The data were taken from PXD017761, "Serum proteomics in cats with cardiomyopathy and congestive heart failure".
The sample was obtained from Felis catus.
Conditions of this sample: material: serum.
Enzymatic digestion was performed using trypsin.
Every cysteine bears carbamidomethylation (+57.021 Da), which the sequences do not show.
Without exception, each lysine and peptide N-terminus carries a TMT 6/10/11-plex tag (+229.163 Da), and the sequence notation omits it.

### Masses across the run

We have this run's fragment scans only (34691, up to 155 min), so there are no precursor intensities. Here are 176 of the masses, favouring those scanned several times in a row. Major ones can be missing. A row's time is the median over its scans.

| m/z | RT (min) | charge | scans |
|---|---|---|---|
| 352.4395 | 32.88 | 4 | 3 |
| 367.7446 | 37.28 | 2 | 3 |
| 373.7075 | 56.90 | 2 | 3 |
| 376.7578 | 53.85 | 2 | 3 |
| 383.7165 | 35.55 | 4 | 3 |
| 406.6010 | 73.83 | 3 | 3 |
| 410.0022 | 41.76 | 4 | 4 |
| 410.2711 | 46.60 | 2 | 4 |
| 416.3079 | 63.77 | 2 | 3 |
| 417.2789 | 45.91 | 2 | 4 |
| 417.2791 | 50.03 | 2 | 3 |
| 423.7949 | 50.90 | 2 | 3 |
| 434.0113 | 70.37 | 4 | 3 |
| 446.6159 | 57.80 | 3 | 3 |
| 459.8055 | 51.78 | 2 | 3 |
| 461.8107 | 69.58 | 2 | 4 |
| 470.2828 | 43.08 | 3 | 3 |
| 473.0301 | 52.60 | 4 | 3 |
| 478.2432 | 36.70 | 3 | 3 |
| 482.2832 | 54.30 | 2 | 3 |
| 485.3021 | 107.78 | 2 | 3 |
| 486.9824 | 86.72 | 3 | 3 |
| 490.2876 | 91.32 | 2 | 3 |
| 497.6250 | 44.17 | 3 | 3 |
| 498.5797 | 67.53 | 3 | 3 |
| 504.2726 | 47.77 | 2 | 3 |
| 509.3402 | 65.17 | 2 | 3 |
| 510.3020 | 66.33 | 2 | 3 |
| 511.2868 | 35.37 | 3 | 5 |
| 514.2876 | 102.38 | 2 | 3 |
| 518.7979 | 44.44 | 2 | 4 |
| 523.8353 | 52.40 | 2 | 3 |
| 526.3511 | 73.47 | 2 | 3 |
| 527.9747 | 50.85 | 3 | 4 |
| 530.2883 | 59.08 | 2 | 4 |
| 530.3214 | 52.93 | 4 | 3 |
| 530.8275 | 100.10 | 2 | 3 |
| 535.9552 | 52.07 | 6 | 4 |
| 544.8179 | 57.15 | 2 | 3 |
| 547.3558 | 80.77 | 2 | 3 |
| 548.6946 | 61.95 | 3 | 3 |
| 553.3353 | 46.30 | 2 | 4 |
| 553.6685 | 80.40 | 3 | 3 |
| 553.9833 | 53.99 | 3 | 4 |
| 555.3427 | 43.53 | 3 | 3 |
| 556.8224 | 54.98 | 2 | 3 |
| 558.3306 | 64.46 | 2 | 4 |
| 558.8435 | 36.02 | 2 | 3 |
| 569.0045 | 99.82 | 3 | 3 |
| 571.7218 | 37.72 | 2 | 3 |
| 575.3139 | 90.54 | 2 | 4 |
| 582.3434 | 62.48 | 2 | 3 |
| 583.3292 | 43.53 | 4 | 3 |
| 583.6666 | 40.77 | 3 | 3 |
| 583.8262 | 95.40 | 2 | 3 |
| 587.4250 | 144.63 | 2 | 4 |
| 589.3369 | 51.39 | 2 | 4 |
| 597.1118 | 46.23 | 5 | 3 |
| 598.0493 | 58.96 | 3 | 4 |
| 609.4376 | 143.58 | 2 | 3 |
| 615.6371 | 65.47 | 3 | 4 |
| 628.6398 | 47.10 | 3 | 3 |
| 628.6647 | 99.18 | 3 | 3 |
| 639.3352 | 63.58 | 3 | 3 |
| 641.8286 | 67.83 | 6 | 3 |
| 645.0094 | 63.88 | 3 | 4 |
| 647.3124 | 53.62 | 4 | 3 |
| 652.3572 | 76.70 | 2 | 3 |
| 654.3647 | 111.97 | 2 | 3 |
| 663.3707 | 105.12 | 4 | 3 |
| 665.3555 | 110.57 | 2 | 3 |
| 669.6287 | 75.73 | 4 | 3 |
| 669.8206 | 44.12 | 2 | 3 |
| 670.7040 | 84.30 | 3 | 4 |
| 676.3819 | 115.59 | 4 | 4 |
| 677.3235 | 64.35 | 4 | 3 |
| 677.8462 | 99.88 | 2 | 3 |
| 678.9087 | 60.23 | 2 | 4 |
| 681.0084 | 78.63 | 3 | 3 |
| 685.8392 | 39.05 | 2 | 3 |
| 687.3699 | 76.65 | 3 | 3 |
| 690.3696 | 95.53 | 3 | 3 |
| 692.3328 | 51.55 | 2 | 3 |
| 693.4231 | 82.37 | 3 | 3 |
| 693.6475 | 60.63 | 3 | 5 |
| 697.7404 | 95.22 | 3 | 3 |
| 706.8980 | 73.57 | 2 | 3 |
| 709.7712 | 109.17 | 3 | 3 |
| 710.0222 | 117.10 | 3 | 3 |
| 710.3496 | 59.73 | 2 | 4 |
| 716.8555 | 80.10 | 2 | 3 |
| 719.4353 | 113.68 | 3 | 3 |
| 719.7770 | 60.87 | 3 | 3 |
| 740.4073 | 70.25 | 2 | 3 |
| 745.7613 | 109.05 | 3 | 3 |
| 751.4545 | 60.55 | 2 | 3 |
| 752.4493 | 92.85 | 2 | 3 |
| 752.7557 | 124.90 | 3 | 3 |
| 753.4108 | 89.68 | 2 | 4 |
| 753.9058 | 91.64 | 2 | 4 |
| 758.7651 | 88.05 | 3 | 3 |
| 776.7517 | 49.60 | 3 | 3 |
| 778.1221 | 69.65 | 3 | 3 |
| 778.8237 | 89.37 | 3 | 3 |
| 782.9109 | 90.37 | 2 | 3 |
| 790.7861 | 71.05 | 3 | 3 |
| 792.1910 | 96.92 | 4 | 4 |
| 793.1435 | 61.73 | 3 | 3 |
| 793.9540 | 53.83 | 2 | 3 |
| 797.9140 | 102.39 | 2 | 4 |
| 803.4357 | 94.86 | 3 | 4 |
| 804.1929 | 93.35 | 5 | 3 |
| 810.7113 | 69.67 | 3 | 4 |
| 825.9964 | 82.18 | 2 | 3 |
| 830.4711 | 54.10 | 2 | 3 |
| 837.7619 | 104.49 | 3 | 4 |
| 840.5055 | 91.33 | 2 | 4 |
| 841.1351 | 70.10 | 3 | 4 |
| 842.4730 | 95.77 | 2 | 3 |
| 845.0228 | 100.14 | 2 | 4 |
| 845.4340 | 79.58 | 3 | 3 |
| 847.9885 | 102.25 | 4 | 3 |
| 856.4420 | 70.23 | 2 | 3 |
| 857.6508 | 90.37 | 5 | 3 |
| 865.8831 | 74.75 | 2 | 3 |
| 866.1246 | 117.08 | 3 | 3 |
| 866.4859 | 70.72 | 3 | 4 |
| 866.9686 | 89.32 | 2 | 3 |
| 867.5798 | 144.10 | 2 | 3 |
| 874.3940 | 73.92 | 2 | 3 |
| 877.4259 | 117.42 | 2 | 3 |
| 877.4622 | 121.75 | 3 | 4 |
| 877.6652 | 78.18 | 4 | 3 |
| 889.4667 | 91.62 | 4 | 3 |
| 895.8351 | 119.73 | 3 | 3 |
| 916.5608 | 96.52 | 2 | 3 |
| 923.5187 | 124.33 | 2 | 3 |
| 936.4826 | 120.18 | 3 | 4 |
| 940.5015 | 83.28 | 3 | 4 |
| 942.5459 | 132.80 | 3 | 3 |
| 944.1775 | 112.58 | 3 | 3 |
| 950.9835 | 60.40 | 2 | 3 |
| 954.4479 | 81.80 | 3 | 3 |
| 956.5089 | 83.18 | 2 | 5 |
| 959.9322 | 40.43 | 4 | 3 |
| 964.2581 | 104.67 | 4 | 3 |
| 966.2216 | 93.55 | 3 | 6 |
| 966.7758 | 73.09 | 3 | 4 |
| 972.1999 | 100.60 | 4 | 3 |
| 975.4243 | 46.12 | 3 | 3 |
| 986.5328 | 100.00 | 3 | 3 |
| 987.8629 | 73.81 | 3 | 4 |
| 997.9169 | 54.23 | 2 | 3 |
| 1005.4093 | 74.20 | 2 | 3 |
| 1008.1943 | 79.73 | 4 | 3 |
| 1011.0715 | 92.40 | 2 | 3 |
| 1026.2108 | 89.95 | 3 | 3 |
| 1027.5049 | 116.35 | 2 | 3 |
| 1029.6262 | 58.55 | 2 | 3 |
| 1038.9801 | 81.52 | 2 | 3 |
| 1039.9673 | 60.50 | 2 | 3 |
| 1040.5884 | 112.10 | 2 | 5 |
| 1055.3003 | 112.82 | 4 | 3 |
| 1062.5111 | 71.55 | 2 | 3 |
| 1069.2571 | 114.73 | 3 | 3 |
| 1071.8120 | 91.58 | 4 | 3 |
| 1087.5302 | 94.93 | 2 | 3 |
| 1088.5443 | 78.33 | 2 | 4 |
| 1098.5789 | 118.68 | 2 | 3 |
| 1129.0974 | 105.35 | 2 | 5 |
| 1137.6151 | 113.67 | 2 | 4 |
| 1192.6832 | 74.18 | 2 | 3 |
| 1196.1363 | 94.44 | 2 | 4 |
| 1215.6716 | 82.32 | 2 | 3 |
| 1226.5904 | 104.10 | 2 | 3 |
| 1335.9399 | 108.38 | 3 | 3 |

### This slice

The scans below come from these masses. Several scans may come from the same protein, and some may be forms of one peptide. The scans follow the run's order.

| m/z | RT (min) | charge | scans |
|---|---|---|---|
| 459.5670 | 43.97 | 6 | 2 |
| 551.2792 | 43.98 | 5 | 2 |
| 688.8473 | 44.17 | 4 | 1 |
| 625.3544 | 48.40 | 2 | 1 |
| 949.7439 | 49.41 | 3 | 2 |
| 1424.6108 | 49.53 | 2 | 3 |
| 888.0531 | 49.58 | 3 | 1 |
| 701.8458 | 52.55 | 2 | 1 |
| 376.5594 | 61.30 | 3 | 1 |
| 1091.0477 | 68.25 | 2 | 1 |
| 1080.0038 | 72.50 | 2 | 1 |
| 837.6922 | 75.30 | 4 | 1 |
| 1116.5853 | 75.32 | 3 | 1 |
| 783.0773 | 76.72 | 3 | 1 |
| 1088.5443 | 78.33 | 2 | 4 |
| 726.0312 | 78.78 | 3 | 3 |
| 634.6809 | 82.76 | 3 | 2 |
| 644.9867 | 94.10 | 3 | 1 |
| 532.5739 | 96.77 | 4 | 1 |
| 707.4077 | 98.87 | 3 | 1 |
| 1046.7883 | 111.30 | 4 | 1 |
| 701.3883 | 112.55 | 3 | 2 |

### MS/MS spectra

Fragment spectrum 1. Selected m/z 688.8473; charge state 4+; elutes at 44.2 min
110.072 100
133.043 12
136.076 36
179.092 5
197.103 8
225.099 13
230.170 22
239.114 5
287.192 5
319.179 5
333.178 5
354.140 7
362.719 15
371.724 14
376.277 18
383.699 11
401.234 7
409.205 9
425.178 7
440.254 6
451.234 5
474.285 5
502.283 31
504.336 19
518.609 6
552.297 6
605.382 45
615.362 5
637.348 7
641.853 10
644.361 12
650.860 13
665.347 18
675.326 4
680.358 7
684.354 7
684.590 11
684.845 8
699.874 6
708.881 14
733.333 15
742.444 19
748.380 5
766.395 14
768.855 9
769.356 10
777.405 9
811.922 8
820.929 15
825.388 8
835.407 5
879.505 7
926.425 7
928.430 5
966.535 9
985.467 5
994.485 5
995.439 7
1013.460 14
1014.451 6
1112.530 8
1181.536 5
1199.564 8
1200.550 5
Proposed peptide: GNTYTCSVSHEALHSHHTQK
Probability correct: 0.99
Peak labels:
ion	m/z
Imm-H	110.072
Imm-C(cam)	133.043
Imm-Y	136.076
internal SH-CO	197.103
internal SH	225.099
tag ion	230.170
internal HT	239.114
b1	287.192
internal SHE	354.140
y4-H2O^2	362.719
y4^2	371.724
y1	376.277
b2	401.234
internal SHEA	425.178
y5^2	440.254
internal HEAL	451.234
a3	474.285
b3	502.283
y2	504.336
y11^3	518.609
y7^2	552.297
y3	605.382
a4	637.348
y9^2	644.361
b4	665.347
prec-H2O^4	684.354
prec-NH3^4	684.590
prec-NH3^4 13C	684.845
y10-H2O^2	699.874
y10^2	708.881
b11^2	733.333
y4	742.444
b5-H2O	748.380
b5	766.395
b12^2	768.855
b12^2 13C	769.356
y11^2	777.405
y12-H2O^2	811.922
y12^2	820.929
b13^2	825.388
y5	879.505
b6	926.425
b15-H2O^2	928.430
y6	966.535
a7	985.467
b7-H2O	995.439
b7	1013.460
b8	1112.530
b9-H2O	1181.536
b9	1199.564

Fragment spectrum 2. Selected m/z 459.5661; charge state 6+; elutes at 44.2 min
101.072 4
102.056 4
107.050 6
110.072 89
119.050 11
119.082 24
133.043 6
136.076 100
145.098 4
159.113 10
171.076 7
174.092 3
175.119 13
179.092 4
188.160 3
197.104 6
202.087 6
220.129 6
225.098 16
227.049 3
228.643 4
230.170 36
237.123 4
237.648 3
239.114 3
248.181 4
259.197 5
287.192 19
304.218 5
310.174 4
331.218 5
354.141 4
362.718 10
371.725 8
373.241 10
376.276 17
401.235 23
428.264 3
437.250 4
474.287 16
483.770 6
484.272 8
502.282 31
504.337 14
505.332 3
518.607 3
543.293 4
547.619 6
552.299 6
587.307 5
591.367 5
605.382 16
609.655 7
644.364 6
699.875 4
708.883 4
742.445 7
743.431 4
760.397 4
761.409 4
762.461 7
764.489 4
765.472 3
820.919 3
The same neutral mass as scan 1, at another charge and at about the same time. Recurring here: that scan's y3, y4, y4^2, y7^2, y9^2, y10^2, y11^3 and y12^2.
Proposed peptide: GNTYTCSVSHEALHSHHTQK
Probability correct: 0.99
Peak labels:
ion	m/z
Imm-Q	101.072
Imm-E	102.056
Imm-H	110.072
Imm-C(cam)	133.043
Imm-Y	136.076
internal SH-CO	197.104
internal SH	225.098
tag ion	230.170
internal HT	239.114
a1	259.197
b1	287.192
internal SHE	354.141
y4-H2O^2	362.718
y4^2	371.725
a2	373.241
y1	376.276
b2	401.235
a3	474.287
y6^2	483.770
b3-H2O	484.272
b3	502.282
y2	504.337
y11^3	518.607
y7-H2O^2	543.293
y12^3	547.619
y7^2	552.299
y3	605.382
y14^3	609.655
y9^2	644.364
y10-H2O^2	699.875
y10^2	708.883
y4	742.445
y12^2	820.919

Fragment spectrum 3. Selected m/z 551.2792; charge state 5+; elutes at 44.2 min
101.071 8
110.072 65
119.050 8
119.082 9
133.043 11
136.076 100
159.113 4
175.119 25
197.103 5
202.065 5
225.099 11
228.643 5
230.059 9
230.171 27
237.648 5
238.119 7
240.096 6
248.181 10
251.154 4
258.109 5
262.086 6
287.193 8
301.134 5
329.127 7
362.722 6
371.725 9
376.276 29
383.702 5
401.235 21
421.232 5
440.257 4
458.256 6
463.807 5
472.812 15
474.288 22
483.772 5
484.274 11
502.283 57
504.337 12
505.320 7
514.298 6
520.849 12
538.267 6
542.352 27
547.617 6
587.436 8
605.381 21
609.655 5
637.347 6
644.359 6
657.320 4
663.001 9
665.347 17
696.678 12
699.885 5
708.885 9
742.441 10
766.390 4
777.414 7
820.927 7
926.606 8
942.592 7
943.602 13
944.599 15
The same neutral mass as scan 1, in a different charge state and at about the same time. Shared peaks include that scan's y3, y4, y4^2, y5^2, y9^2, y10^2, y11^2 and y12^2.
Proposed peptide: GNTYTCSVSHEALHSHHTQK
Probability correct: 0.99
Peak labels:
ion	m/z
Imm-Q	101.071
Imm-H	110.072
Imm-C(cam)	133.043
Imm-Y	136.076
internal SH-CO	197.103
internal SH	225.099
tag ion	230.171
internal TC	262.086
b1	287.193
y4-H2O^2	362.722
y4^2	371.725
y1	376.276
b2	401.235
y5^2	440.257
a3	474.288
y6^2	483.772
b3-H2O	484.274
b3	502.283
y2	504.337
y12^3	547.617
y3	605.381
y14^3	609.655
a4	637.347
y9^2	644.359
y15^3	663.001
b4	665.347
y16^3	696.678
y10-H2O^2	699.885
y10^2	708.885
y4	742.441
b5	766.390
y11^2	777.414
y12^2	820.927

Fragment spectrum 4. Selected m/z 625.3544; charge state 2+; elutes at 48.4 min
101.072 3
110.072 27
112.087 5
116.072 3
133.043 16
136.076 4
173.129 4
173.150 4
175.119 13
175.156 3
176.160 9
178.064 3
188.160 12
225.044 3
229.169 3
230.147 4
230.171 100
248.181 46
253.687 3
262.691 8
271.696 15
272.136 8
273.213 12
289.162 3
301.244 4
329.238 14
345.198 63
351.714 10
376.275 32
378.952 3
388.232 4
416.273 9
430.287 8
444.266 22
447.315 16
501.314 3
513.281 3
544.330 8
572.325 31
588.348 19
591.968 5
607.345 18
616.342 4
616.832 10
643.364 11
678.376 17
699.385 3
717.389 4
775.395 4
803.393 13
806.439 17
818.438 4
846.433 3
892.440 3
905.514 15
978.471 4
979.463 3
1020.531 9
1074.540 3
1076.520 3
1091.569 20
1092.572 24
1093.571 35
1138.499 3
Proposed peptide: DVQACAK
Probability correct: 0.99
Peak labels:
ion	m/z
Imm-Q	101.072
Imm-C(cam)	133.043
tag ion	230.171
b1	345.198
y1	376.275
a2	416.273
y2-NH3	430.287
b2	444.266
y2	447.315
a3	544.330
b3	572.325
y3	607.345
prec-H2O^2	616.342
prec-NH3^2	616.832
b4	643.364
y4	678.376
a5	775.395
b5	803.393
y5	806.439
y6	905.514

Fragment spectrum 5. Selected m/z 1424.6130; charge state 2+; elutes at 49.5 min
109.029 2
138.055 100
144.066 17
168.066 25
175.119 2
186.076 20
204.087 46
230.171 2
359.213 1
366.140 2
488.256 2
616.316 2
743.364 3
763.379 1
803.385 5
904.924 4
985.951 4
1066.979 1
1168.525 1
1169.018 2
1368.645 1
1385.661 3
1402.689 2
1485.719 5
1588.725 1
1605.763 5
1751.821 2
Proposed peptide: EEQFN(HexNAc4Hex3Fuc1)STYR isolated at M+1
Probability correct: 0.90
Peak labels:
ion	m/z
HexNAc fragment	138.055
HexNAc fragment	144.066
HexNAc-2H2O	168.066
y1	175.119
HexNAc-H2O	186.076
HexNAc	204.087
tag ion	230.171
b1	359.213
HexHexNAc	366.140
b2	488.256
b3	616.316
b4	763.379
Y1^2	803.385
Y2^2	904.924
Y3^2	985.951
Y4^2	1066.979
Y0	1402.689
Y1	1605.763
Y1+Fuc	1751.821

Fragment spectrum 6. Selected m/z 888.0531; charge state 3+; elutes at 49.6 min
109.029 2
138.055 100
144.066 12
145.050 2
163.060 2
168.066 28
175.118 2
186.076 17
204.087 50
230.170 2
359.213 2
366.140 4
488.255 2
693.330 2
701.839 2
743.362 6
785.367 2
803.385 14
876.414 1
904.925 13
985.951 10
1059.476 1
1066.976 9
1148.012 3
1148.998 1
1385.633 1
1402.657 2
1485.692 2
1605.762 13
Proposed peptide: EEQFNSTYR with an N-glycan of about 1257 Da, composition not settled, taking the precursor as the M+2 isotope peak
Probability correct: 0.90
Peak labels:
ion	m/z
HexNAc fragment	138.055
HexNAc fragment	144.066
HexNAc-2H2O	168.066
y1	175.118
HexNAc-H2O	186.076
HexNAc	204.087
tag ion	230.170
b1	359.213
HexHexNAc	366.140
b2	488.255
Y0^2	701.839
Y1^2	803.385
Y2^2	904.925
Y3^2	985.951
Y4^2	1066.976
Y5^2	1148.012
Y0	1402.657
Y1	1605.762

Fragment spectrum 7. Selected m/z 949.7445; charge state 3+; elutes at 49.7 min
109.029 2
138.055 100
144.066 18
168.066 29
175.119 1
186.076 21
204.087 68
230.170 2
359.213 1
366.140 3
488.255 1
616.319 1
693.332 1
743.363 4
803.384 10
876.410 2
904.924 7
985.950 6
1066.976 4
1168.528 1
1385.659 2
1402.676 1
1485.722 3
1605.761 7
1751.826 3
Proposed peptide: EEQFN(HexNAc4Hex3Fuc1)STYR
Probability correct: 0.90
Peak labels:
ion	m/z
HexNAc fragment	138.055
HexNAc fragment	144.066
HexNAc-2H2O	168.066
y1	175.119
HexNAc-H2O	186.076
HexNAc	204.087
tag ion	230.170
b1	359.213
HexHexNAc	366.140
b2	488.255
b3	616.319
Y1^2	803.384
Y1+Fuc^2	876.410
Y2^2	904.924
Y3^2	985.950
Y4^2	1066.976
Y0	1402.676
Y1	1605.761
Y1+Fuc	1751.826

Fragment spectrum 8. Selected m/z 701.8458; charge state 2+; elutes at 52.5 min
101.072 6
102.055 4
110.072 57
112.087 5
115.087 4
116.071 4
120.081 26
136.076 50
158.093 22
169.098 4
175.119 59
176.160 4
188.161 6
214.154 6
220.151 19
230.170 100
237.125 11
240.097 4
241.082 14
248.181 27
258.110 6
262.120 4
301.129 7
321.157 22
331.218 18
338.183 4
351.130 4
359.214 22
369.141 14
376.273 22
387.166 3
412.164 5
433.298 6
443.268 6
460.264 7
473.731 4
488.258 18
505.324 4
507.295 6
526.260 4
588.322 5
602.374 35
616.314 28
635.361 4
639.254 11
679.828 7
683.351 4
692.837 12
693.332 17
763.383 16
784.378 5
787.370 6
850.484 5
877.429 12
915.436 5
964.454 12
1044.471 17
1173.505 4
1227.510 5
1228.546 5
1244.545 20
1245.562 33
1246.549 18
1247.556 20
Proposed peptide: EEQFNSTYR
Probability correct: 0.99
Peak labels:
ion	m/z
Imm-Q	101.072
Imm-E	102.055
Imm-R-NH3	112.087
Imm-F	120.081
Imm-Y	136.076
y1-NH3	158.093
y1	175.119
tag ion	230.170
internal EQ-H2O	240.097
internal EQ	258.110
internal FN	262.120
y2-NH3	321.157
a1	331.218
y2	338.183
b1	359.214
a2	460.264
b2	488.258
y4	526.260
a3	588.322
b3	616.314
prec-H2O^2	692.837
prec-NH3^2	693.332
b4	763.383
y6	787.370
b5	877.429
y7	915.436
b6	964.454
y8	1044.471
b8	1228.546

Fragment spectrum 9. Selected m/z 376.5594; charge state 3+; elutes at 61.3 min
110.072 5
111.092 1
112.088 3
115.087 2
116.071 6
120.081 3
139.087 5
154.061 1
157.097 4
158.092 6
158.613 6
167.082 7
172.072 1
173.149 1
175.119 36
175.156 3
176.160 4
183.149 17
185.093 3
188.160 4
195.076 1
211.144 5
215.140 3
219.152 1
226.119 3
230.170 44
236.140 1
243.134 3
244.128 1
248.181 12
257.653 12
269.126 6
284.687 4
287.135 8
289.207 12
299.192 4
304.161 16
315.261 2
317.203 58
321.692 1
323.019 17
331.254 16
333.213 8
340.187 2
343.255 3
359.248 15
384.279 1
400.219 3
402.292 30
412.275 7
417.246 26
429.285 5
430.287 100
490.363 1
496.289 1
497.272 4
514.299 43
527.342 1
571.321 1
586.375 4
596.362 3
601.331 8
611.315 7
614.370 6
Proposed peptide: SLPSPIER
Probability correct: 0.99
Peak labels:
ion	m/z
Imm-R-NH3	112.088
internal PS-CO	157.097
y1-NH3	158.092
internal PS-H2O	167.082
y1	175.119
internal LP-CO	183.149
internal PS	185.093
internal LP	211.144
internal IE-CO	215.140
tag ion	230.170
internal IE	243.134
y4^2	257.653
y2-NH3	287.135
a1	289.207
y2	304.161
b1	317.203
internal PIE	340.187
y3-NH3	400.219
a2	402.292
b2-H2O	412.275
y3	417.246
b2	430.287
y4-H2O	496.289
y4-NH3	497.272
y4	514.299
b3	527.342
a4	586.375
b4-H2O	596.362
y5	601.331
b4	614.370

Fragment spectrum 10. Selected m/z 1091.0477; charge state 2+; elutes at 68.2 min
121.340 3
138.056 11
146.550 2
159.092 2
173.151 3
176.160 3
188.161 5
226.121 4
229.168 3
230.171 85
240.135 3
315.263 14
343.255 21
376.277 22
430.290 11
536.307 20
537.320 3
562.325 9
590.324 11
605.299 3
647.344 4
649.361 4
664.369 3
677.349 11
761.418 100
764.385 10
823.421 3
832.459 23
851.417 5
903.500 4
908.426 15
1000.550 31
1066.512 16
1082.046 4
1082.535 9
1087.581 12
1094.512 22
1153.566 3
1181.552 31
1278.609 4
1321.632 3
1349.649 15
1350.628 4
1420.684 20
Proposed peptide: LSCSSSGWSPAAPQCK
Probability correct: 0.99
Peak labels:
ion	m/z
Imm-W	159.092
internal PQ	226.121
tag ion	230.171
internal PAA	240.135
a1	315.263
b1	343.255
y1	376.277
b2	430.290
y2	536.307
a3	562.325
b3	590.324
y3-NH3	647.344
a4	649.361
y3	664.369
b4	677.349
y4	761.418
b5	764.385
a6	823.421
y5	832.459
b6	851.417
y6	903.500
b7	908.426
y7	1000.550
prec-H2O^2	1082.046
prec-NH3^2	1082.535
y8	1087.581
b8	1094.512
b9	1181.552
b10	1278.609
b11	1349.649
b12	1420.684

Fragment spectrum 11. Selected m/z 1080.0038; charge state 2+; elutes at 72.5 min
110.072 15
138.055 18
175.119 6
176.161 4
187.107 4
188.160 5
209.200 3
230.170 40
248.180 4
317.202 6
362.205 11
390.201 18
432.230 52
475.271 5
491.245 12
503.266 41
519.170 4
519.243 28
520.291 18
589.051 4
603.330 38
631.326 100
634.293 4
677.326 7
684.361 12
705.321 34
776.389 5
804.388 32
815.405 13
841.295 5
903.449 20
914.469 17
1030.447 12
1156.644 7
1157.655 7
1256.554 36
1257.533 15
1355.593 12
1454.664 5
Proposed peptide: CEWVVPEGCEHMLAGR
Probability correct: 0.99
Peak labels:
ion	m/z
Imm-H	110.072
y1	175.119
tag ion	230.170
a1	362.205
b1	390.201
a2	491.245
b2	519.243
a3	677.326
y6	684.361
b3	705.321
b4	804.388
b5	903.449
y9	1030.447
y11	1256.554
y13	1454.664

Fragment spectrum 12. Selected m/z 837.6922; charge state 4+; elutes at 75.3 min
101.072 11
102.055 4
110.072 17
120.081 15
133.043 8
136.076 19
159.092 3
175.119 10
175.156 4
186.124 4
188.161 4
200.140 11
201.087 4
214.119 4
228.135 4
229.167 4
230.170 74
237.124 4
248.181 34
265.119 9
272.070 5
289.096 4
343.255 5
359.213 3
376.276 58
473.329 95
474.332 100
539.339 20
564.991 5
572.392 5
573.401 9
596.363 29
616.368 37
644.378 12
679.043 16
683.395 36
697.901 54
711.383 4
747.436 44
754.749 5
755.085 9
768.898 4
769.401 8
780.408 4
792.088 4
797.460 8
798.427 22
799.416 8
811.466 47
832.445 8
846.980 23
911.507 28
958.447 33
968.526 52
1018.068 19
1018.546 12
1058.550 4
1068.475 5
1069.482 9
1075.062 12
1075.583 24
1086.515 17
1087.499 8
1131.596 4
Proposed peptide: LSVDKTEYVQAENVNIQCDSGYK
Probability correct: 0.99
Peak labels:
ion	m/z
Imm-Q	101.072
Imm-E	102.055
Imm-C(cam)	133.043
Imm-Y	136.076
internal NV-CO	186.124
internal VQ-CO	200.140
internal AE	201.087
internal NV	214.119
internal VQ	228.135
tag ion	230.170
internal QC	289.096
b1	343.255
y1	376.276
y2	539.339
y3	596.363
b7^2	616.368
b4	644.378
y4	683.395
b8^2	697.901
b9^2	747.436
y5-H2O	780.408
y5	798.427
b10^2	811.466
b11^2	846.980
b12^2	911.507
y6	958.447
b13^2	968.526
b14^2	1018.068
y7-NH3	1069.482
y7	1086.515

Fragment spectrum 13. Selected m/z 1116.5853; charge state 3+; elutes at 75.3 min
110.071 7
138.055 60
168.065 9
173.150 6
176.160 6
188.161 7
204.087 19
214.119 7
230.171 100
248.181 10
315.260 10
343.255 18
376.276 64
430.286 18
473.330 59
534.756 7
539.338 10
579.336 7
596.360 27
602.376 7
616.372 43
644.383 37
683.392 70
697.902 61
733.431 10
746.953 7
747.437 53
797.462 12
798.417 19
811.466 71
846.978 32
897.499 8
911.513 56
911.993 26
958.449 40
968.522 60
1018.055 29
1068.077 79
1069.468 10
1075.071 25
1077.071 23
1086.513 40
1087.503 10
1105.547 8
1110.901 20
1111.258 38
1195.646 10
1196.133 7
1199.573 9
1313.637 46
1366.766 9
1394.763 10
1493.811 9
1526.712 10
The same neutral mass as scan 12, at another charge and at about the same time. Recurring here: scan 12's b14^2, y1, y2, y3, y4, y5, y6 and y7.
Proposed peptide: LSVDKTEYVQAENVNIQCDSGYK
Probability correct: 0.99
Peak labels:
ion	m/z
internal NV	214.119
tag ion	230.171
a1	315.260
b1	343.255
y1	376.276
b2	430.286
y7-H2O^2	534.756
y2	539.338
y3-NH3	579.336
y3	596.360
b7^2	616.372
b4	644.383
y4	683.392
b8^2	697.902
b9^2	747.437
y5	798.417
b10^2	811.466
b11^2	846.978
b12^2	911.513
y6	958.449
b13^2	968.522
b14^2	1018.055
y7-NH3	1069.468
b15^2	1075.071
y7	1086.513
prec-NH3^3	1110.901
b17^2	1195.646
y8	1199.573
y9	1313.637

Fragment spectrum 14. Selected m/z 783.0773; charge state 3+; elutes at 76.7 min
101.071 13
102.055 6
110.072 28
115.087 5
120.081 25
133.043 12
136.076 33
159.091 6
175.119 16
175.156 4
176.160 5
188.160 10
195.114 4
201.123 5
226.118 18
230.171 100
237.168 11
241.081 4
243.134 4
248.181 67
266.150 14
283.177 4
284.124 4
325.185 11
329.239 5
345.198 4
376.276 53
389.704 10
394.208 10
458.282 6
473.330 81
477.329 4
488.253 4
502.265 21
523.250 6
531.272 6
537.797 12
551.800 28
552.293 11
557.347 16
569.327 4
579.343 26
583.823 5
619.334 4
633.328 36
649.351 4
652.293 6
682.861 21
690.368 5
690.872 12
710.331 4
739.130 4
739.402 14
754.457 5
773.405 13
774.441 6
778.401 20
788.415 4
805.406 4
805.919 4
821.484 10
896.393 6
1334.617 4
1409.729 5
Proposed peptide: GQPHEPQVYVLPPAQEELS
Probability correct: 0.65
Peak labels:
ion	m/z
Imm-Q	101.071
Imm-E	102.055
Imm-H	110.072
Imm-Y	136.076
y2-H2O	201.123
tag ion	230.171
internal PPA	266.150
b4^2	325.185
b5^2	389.704
internal PPAQ	394.208
internal PQVY	488.253
b7^2	502.265
internal PPAQE	523.250
b8^2	551.800
b9^2	633.328
b4	649.351
internal PPAQEE	652.293
b10^2	682.861
b11^2	739.402
b5	778.401

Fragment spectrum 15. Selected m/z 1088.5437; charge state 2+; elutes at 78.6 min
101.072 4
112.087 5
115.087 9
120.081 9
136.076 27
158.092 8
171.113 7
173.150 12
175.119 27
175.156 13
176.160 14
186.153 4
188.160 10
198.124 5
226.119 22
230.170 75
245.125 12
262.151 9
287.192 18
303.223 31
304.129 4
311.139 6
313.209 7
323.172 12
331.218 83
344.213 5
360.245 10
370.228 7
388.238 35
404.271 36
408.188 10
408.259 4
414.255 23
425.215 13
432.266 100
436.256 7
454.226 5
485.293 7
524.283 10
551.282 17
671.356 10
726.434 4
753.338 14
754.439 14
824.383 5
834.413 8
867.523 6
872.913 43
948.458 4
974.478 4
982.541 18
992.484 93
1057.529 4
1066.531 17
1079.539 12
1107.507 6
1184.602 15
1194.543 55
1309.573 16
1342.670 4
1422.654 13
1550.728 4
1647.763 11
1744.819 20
Proposed peptide: TTPPQLDSDGTYFVYSR
Probability correct: 0.99
Peak labels:
ion	m/z
Imm-Q	101.072
Imm-R-NH3	112.087
Imm-F	120.081
Imm-Y	136.076
y1-NH3	158.092
y1	175.119
internal PQ-CO	198.124
internal PQ	226.119
tag ion	230.170
y2-NH3	245.125
y2	262.151
a1	303.223
internal YF	311.139
internal PPQ	323.172
b1	331.218
a2	404.271
y3-NH3	408.188
b2-H2O	414.255
y3	425.215
b2	432.266
internal PPQL	436.256
y4	524.283
internal PPQLD	551.282
y5	671.356
y14^2	824.383
y6	834.413
y15^2	872.913
y8-H2O	974.478
b7	982.541
y8	992.484
prec-H2O^2	1079.539
y9	1107.507
b9	1184.602
y10	1194.543
y11	1309.573
b11	1342.670
y12	1422.654
y14	1647.763
y15	1744.819

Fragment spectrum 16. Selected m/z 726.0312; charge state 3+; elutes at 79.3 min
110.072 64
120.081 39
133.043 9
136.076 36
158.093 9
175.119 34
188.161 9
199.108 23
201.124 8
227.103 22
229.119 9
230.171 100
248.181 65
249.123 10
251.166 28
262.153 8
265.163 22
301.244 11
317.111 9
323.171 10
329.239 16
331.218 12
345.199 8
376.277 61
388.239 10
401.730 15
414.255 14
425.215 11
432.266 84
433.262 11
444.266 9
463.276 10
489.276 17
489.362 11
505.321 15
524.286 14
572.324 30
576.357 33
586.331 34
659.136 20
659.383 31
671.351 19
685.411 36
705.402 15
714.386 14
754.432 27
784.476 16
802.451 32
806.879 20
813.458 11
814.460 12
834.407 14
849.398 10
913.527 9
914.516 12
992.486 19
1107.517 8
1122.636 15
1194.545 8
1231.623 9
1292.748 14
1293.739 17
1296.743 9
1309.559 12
The same neutral mass as scan 15, in a different charge state. Shared peaks include scan 15's y1, y2, y3, y4, y5, y8, y9 and y10.
Proposed peptide: TTPPQLDSDGTYFVYSR
Probability correct: 0.99
Peak labels:
ion	m/z
Imm-F	120.081
Imm-Y	136.076
y1-NH3	158.093
y1	175.119
tag ion	230.171
y2	262.153
internal PPQ	323.171
b1	331.218
b2-H2O	414.255
y3	425.215
b2	432.266
y4	524.286
y5	671.351
b5	754.432
y8	992.486
y9	1107.517
y10	1194.545

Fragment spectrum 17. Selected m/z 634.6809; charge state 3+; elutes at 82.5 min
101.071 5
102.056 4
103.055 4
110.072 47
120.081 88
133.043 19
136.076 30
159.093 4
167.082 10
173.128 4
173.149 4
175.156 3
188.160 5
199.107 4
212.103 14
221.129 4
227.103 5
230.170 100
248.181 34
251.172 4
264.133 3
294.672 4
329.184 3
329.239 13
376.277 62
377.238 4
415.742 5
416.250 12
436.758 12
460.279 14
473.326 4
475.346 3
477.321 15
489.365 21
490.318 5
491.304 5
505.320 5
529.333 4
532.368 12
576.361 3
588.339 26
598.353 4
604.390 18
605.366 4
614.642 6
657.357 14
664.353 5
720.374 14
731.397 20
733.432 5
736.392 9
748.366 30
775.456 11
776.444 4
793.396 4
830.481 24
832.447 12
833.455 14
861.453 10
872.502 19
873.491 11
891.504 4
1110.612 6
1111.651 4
Proposed peptide: VMQCLPNPEDLK
Probability correct: 0.99
Peak labels:
ion	m/z
Imm-Q	101.071
Imm-E	102.056
Imm-C(cam)	133.043
tag ion	230.170
b1	329.239
y1	376.277
y5^2	415.742
b2	460.279
y2	489.365
b3	588.339
y3	604.390
a4	720.374
y4	733.432
b4	748.366
y5	830.481
a5	833.455
b5	861.453

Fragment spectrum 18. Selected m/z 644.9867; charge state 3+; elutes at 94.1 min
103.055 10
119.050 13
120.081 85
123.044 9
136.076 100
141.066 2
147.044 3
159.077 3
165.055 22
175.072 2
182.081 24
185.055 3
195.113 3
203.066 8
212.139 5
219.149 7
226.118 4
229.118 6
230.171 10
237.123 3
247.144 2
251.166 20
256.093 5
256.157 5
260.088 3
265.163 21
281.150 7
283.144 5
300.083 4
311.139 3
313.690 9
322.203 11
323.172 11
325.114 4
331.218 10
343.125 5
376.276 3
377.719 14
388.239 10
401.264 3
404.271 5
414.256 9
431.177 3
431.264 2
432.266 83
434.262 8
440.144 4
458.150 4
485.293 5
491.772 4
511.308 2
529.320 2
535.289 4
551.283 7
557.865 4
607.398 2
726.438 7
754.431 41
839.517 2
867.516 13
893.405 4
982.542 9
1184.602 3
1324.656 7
Relative to scan 16, this peptide measures about 243.13 Da lighter. Shared peaks include scan 16's b1, b2 and b5. Shifted by that mass: that scan's y3 to 182.081 (y1 here), y4 to 281.150 (y2 here).
Proposed peptide: TTPPQLDSDGTYFVY
Probability correct: 0.99
Peak labels:
ion	m/z
Imm-F	120.081
Imm-Y	136.076
internal GT-H2O	141.066
internal GT	159.077
internal DS-CO	175.072
y1	182.081
internal DS-H2O	185.055
internal PP	195.113
internal DS	203.066
internal FV-CO	219.149
internal PQ	226.118
internal LD	229.118
tag ion	230.171
internal FV	247.144
internal SDG	260.088
y2	281.150
internal YF-CO	283.144
internal YF	311.139
internal PPQ	323.172
b1	331.218
a2	404.271
b2-H2O	414.256
internal LDSD	431.177
b2	432.266
b3-H2O	511.308
b3	529.320
internal PPQLD	551.283
a5	726.438
b5	754.431
a6	839.517
b6	867.516
b7	982.542
b9	1184.602
b11-H2O	1324.656

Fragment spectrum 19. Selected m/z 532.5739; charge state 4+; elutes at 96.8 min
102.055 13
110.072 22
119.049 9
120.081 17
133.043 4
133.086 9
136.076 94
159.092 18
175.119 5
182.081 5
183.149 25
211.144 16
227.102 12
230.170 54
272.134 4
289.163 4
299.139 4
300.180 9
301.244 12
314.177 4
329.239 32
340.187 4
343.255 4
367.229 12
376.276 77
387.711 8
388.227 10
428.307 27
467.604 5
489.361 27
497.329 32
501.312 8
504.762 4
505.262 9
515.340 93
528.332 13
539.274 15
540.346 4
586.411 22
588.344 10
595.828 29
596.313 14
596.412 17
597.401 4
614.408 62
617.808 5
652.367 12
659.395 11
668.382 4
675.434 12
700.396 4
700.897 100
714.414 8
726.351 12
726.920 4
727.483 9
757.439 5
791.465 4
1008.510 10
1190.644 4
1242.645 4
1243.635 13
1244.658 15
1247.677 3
Proposed peptide: VVSVLPILHQDWLK + a sodium ion in place of a proton (+21.982 Da) (site open)
Probability correct: 0.90
Peak labels:
ion	m/z
Imm-H	110.072
Imm-W	159.092
internal LP-CO	183.149
internal LP	211.144
tag ion	230.170
a1	301.244
b1	329.239
y1	376.276
b2	428.307
y9^3	467.604
y2	489.361
b3-H2O	497.329
b3	515.340
a4	586.411
y7^2	595.828
b4	614.408
y8^2	652.367
y3	675.434
y9^2	700.897
internal PILHQD(na)	726.351
b11^2	726.920
b5	727.483
y10^2	757.439
y7	1190.644

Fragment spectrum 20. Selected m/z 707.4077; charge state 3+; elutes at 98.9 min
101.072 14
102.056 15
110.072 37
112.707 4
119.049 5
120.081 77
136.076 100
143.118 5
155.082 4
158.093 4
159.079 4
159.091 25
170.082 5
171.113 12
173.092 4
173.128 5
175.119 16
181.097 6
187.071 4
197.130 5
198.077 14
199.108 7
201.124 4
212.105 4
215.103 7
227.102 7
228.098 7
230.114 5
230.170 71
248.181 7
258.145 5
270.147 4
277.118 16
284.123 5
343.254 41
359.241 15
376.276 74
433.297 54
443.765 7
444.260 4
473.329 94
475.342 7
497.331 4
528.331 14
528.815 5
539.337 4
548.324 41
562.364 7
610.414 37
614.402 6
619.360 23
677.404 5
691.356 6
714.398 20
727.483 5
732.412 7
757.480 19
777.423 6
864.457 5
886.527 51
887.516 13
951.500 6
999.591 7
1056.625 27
Proposed peptide: IPGIFEIGISSASAN(deam)GK
Probability correct: 0.99
Peak labels:
ion	m/z
Imm-E	102.056
Imm-F	120.081
internal GI-CO	143.118
internal PG	155.082
internal GI	171.113
internal IS-CO	173.128
internal AN(deam)	187.071
internal IS	201.124
internal ASA-H2O	212.105
internal ASA	230.114
tag ion	230.170
internal GIS	258.145
internal FE	277.118
b1	343.254
y1	376.276
y2	433.297
b3	497.331
y3	548.324
b4	610.414
y4	619.360
b5	757.480
y6	777.423
y7	864.457
b6	886.527
y8	951.500
b7	999.591
b8	1056.625

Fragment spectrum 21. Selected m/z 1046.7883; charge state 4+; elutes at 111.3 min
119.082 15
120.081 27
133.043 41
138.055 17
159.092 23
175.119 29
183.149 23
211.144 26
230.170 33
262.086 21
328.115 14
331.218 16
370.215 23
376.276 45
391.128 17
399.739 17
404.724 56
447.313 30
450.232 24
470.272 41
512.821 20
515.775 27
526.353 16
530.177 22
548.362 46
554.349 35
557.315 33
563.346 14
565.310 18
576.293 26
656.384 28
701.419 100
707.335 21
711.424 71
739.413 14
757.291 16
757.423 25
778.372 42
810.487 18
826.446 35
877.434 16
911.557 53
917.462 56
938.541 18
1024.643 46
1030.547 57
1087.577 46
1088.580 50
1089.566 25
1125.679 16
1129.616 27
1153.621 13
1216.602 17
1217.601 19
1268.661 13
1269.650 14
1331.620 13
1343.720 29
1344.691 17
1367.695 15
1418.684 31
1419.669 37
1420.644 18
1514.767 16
Proposed peptide: TPEVTCLVVDLGPDDSDVQITWFVDNTQVYTAK
Probability correct: 0.99
Peak labels:
ion	m/z
Imm-F	120.081
Imm-C(cam)	133.043
Imm-W	159.092
tag ion	230.170
internal PDD	328.115
b1	331.218
y1	376.276
y2	447.313
internal PDDSD	530.177
y3	548.362
b3	557.315
b4	656.384
y4	711.424
b5-H2O	739.413
b5	757.423
y5	810.487
b6	917.462
y6	938.541
b7	1030.547
b8	1129.616
y9	1268.661
b10	1343.720

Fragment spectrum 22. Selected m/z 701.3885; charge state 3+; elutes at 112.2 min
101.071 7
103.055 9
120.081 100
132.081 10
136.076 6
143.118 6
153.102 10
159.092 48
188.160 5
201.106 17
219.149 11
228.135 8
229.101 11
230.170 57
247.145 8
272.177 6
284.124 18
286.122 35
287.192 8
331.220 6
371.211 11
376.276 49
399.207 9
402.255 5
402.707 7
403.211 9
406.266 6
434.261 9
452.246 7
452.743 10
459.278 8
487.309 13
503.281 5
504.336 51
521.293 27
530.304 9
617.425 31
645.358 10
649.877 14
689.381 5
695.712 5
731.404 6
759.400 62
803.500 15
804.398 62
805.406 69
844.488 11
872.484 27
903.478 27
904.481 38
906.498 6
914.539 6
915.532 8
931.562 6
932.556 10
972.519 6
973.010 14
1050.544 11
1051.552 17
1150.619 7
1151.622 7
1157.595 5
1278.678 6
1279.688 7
Proposed peptide: no peptide assigned

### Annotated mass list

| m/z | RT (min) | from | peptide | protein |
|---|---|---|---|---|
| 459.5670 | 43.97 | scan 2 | GNTYTCSVSHEALHSHHTQK | Ig-like domain-containing protein (A0ABI7Y1J8) |
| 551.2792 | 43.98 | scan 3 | GNTYTCSVSHEALHSHHTQK | Ig-like domain-containing protein (A0ABI7Y1J8) |
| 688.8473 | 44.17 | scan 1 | GNTYTCSVSHEALHSHHTQK | Ig-like domain-containing protein (A0ABI7Y1J8) |
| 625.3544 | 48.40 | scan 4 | DVQACAK | DNER |
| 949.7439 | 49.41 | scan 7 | EEQFN(HexNAc4Hex3Fuc1)STYR | Ig-like domain-containing protein (A0ABI7Y1J8) |
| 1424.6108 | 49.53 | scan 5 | EEQFN(HexNAc4Hex3Fuc1)STYR isolated at M+1 | Ig-like domain-containing protein (A0ABI7Y1J8) |
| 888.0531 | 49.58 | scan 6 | EEQFNSTYR plus an N-glycan near 1257 Da; its composition is open, taking the precursor as the M+2 isotope peak | Ig-like domain-containing protein (A0ABI7Y1J8) |
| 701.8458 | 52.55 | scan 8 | EEQFNSTYR | Ig-like domain-containing protein (A0ABI7Y1J8) |
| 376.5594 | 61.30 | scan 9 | SLPSPIER | Ig-like domain-containing protein (A0ABI7Y1J8) |
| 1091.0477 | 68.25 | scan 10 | LSCSSSGWSPAAPQCK | Sushi domain-containing protein (A0ABI7W889) |
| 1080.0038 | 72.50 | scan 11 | CEWVVPEGCEHMLAGR | Sushi domain-containing protein (A0ABI7W889) |
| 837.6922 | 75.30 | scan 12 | LSVDKTEYVQAENVNIQCDSGYK | Sushi domain-containing protein (A0ABI7W889) |
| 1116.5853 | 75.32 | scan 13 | LSVDKTEYVQAENVNIQCDSGYK | Sushi domain-containing protein (A0ABI7W889) |
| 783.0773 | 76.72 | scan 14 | GQPHEPQVYVLPPAQEELS (uncertain) | Ig-like domain-containing protein (A0ABI7Y1J8), if the peptide is right |
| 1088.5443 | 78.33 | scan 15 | TTPPQLDSDGTYFVYSR | Ig-like domain-containing protein (A0ABI7Y1J8) |
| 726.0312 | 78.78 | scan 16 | TTPPQLDSDGTYFVYSR | Ig-like domain-containing protein (A0ABI7Y1J8) |
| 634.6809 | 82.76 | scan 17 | VMQCLPNPEDLK | Sushi domain-containing protein (A0ABI7W889) |
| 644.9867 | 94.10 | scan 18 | TTPPQLDSDGTYFVY | Ig-like domain-containing protein (A0ABI7Y1J8) |
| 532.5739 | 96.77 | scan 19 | VVSVLPILHQDWLK + a sodium ion in place of a proton (+21.982 Da) (site open) | Ig-like domain-containing protein (A0ABI7Y1J8) |
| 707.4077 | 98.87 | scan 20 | IPGIFEIGISSASAN(deam)GK | DNER |
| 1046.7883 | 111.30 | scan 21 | TPEVTCLVVDLGPDDSDVQITWFVDNTQVYTAK | Ig-like domain-containing protein (A0ABI7Y1J8) |
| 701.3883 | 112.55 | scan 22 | unassigned | - |

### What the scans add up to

- Scans 1, 2, 3, 5, 6, 7, 8, 9, 15, 16, 18, 19 and 21: 7 peptides of Ig-like domain-containing protein (A0ABI7Y1J8). These scans cover residues 278-310, 315-337, 349-356, 417-433 and 444-463 of its 471 residues. Scan 14 may belong here too.
- Scans 4 and 20: 2 peptides of MACPF domain-containing protein (DNER, A0ABI8A6C1). These scans cover residues 432-448 and 546-552 of its 766 residues.
- Scans 10, 11, 12, 13 and 17: 4 peptides of Sushi domain-containing protein (A0ABI7W889). These scans cover residues 71-86, 99-121, 143-158 and 160-171 of its 202 residues.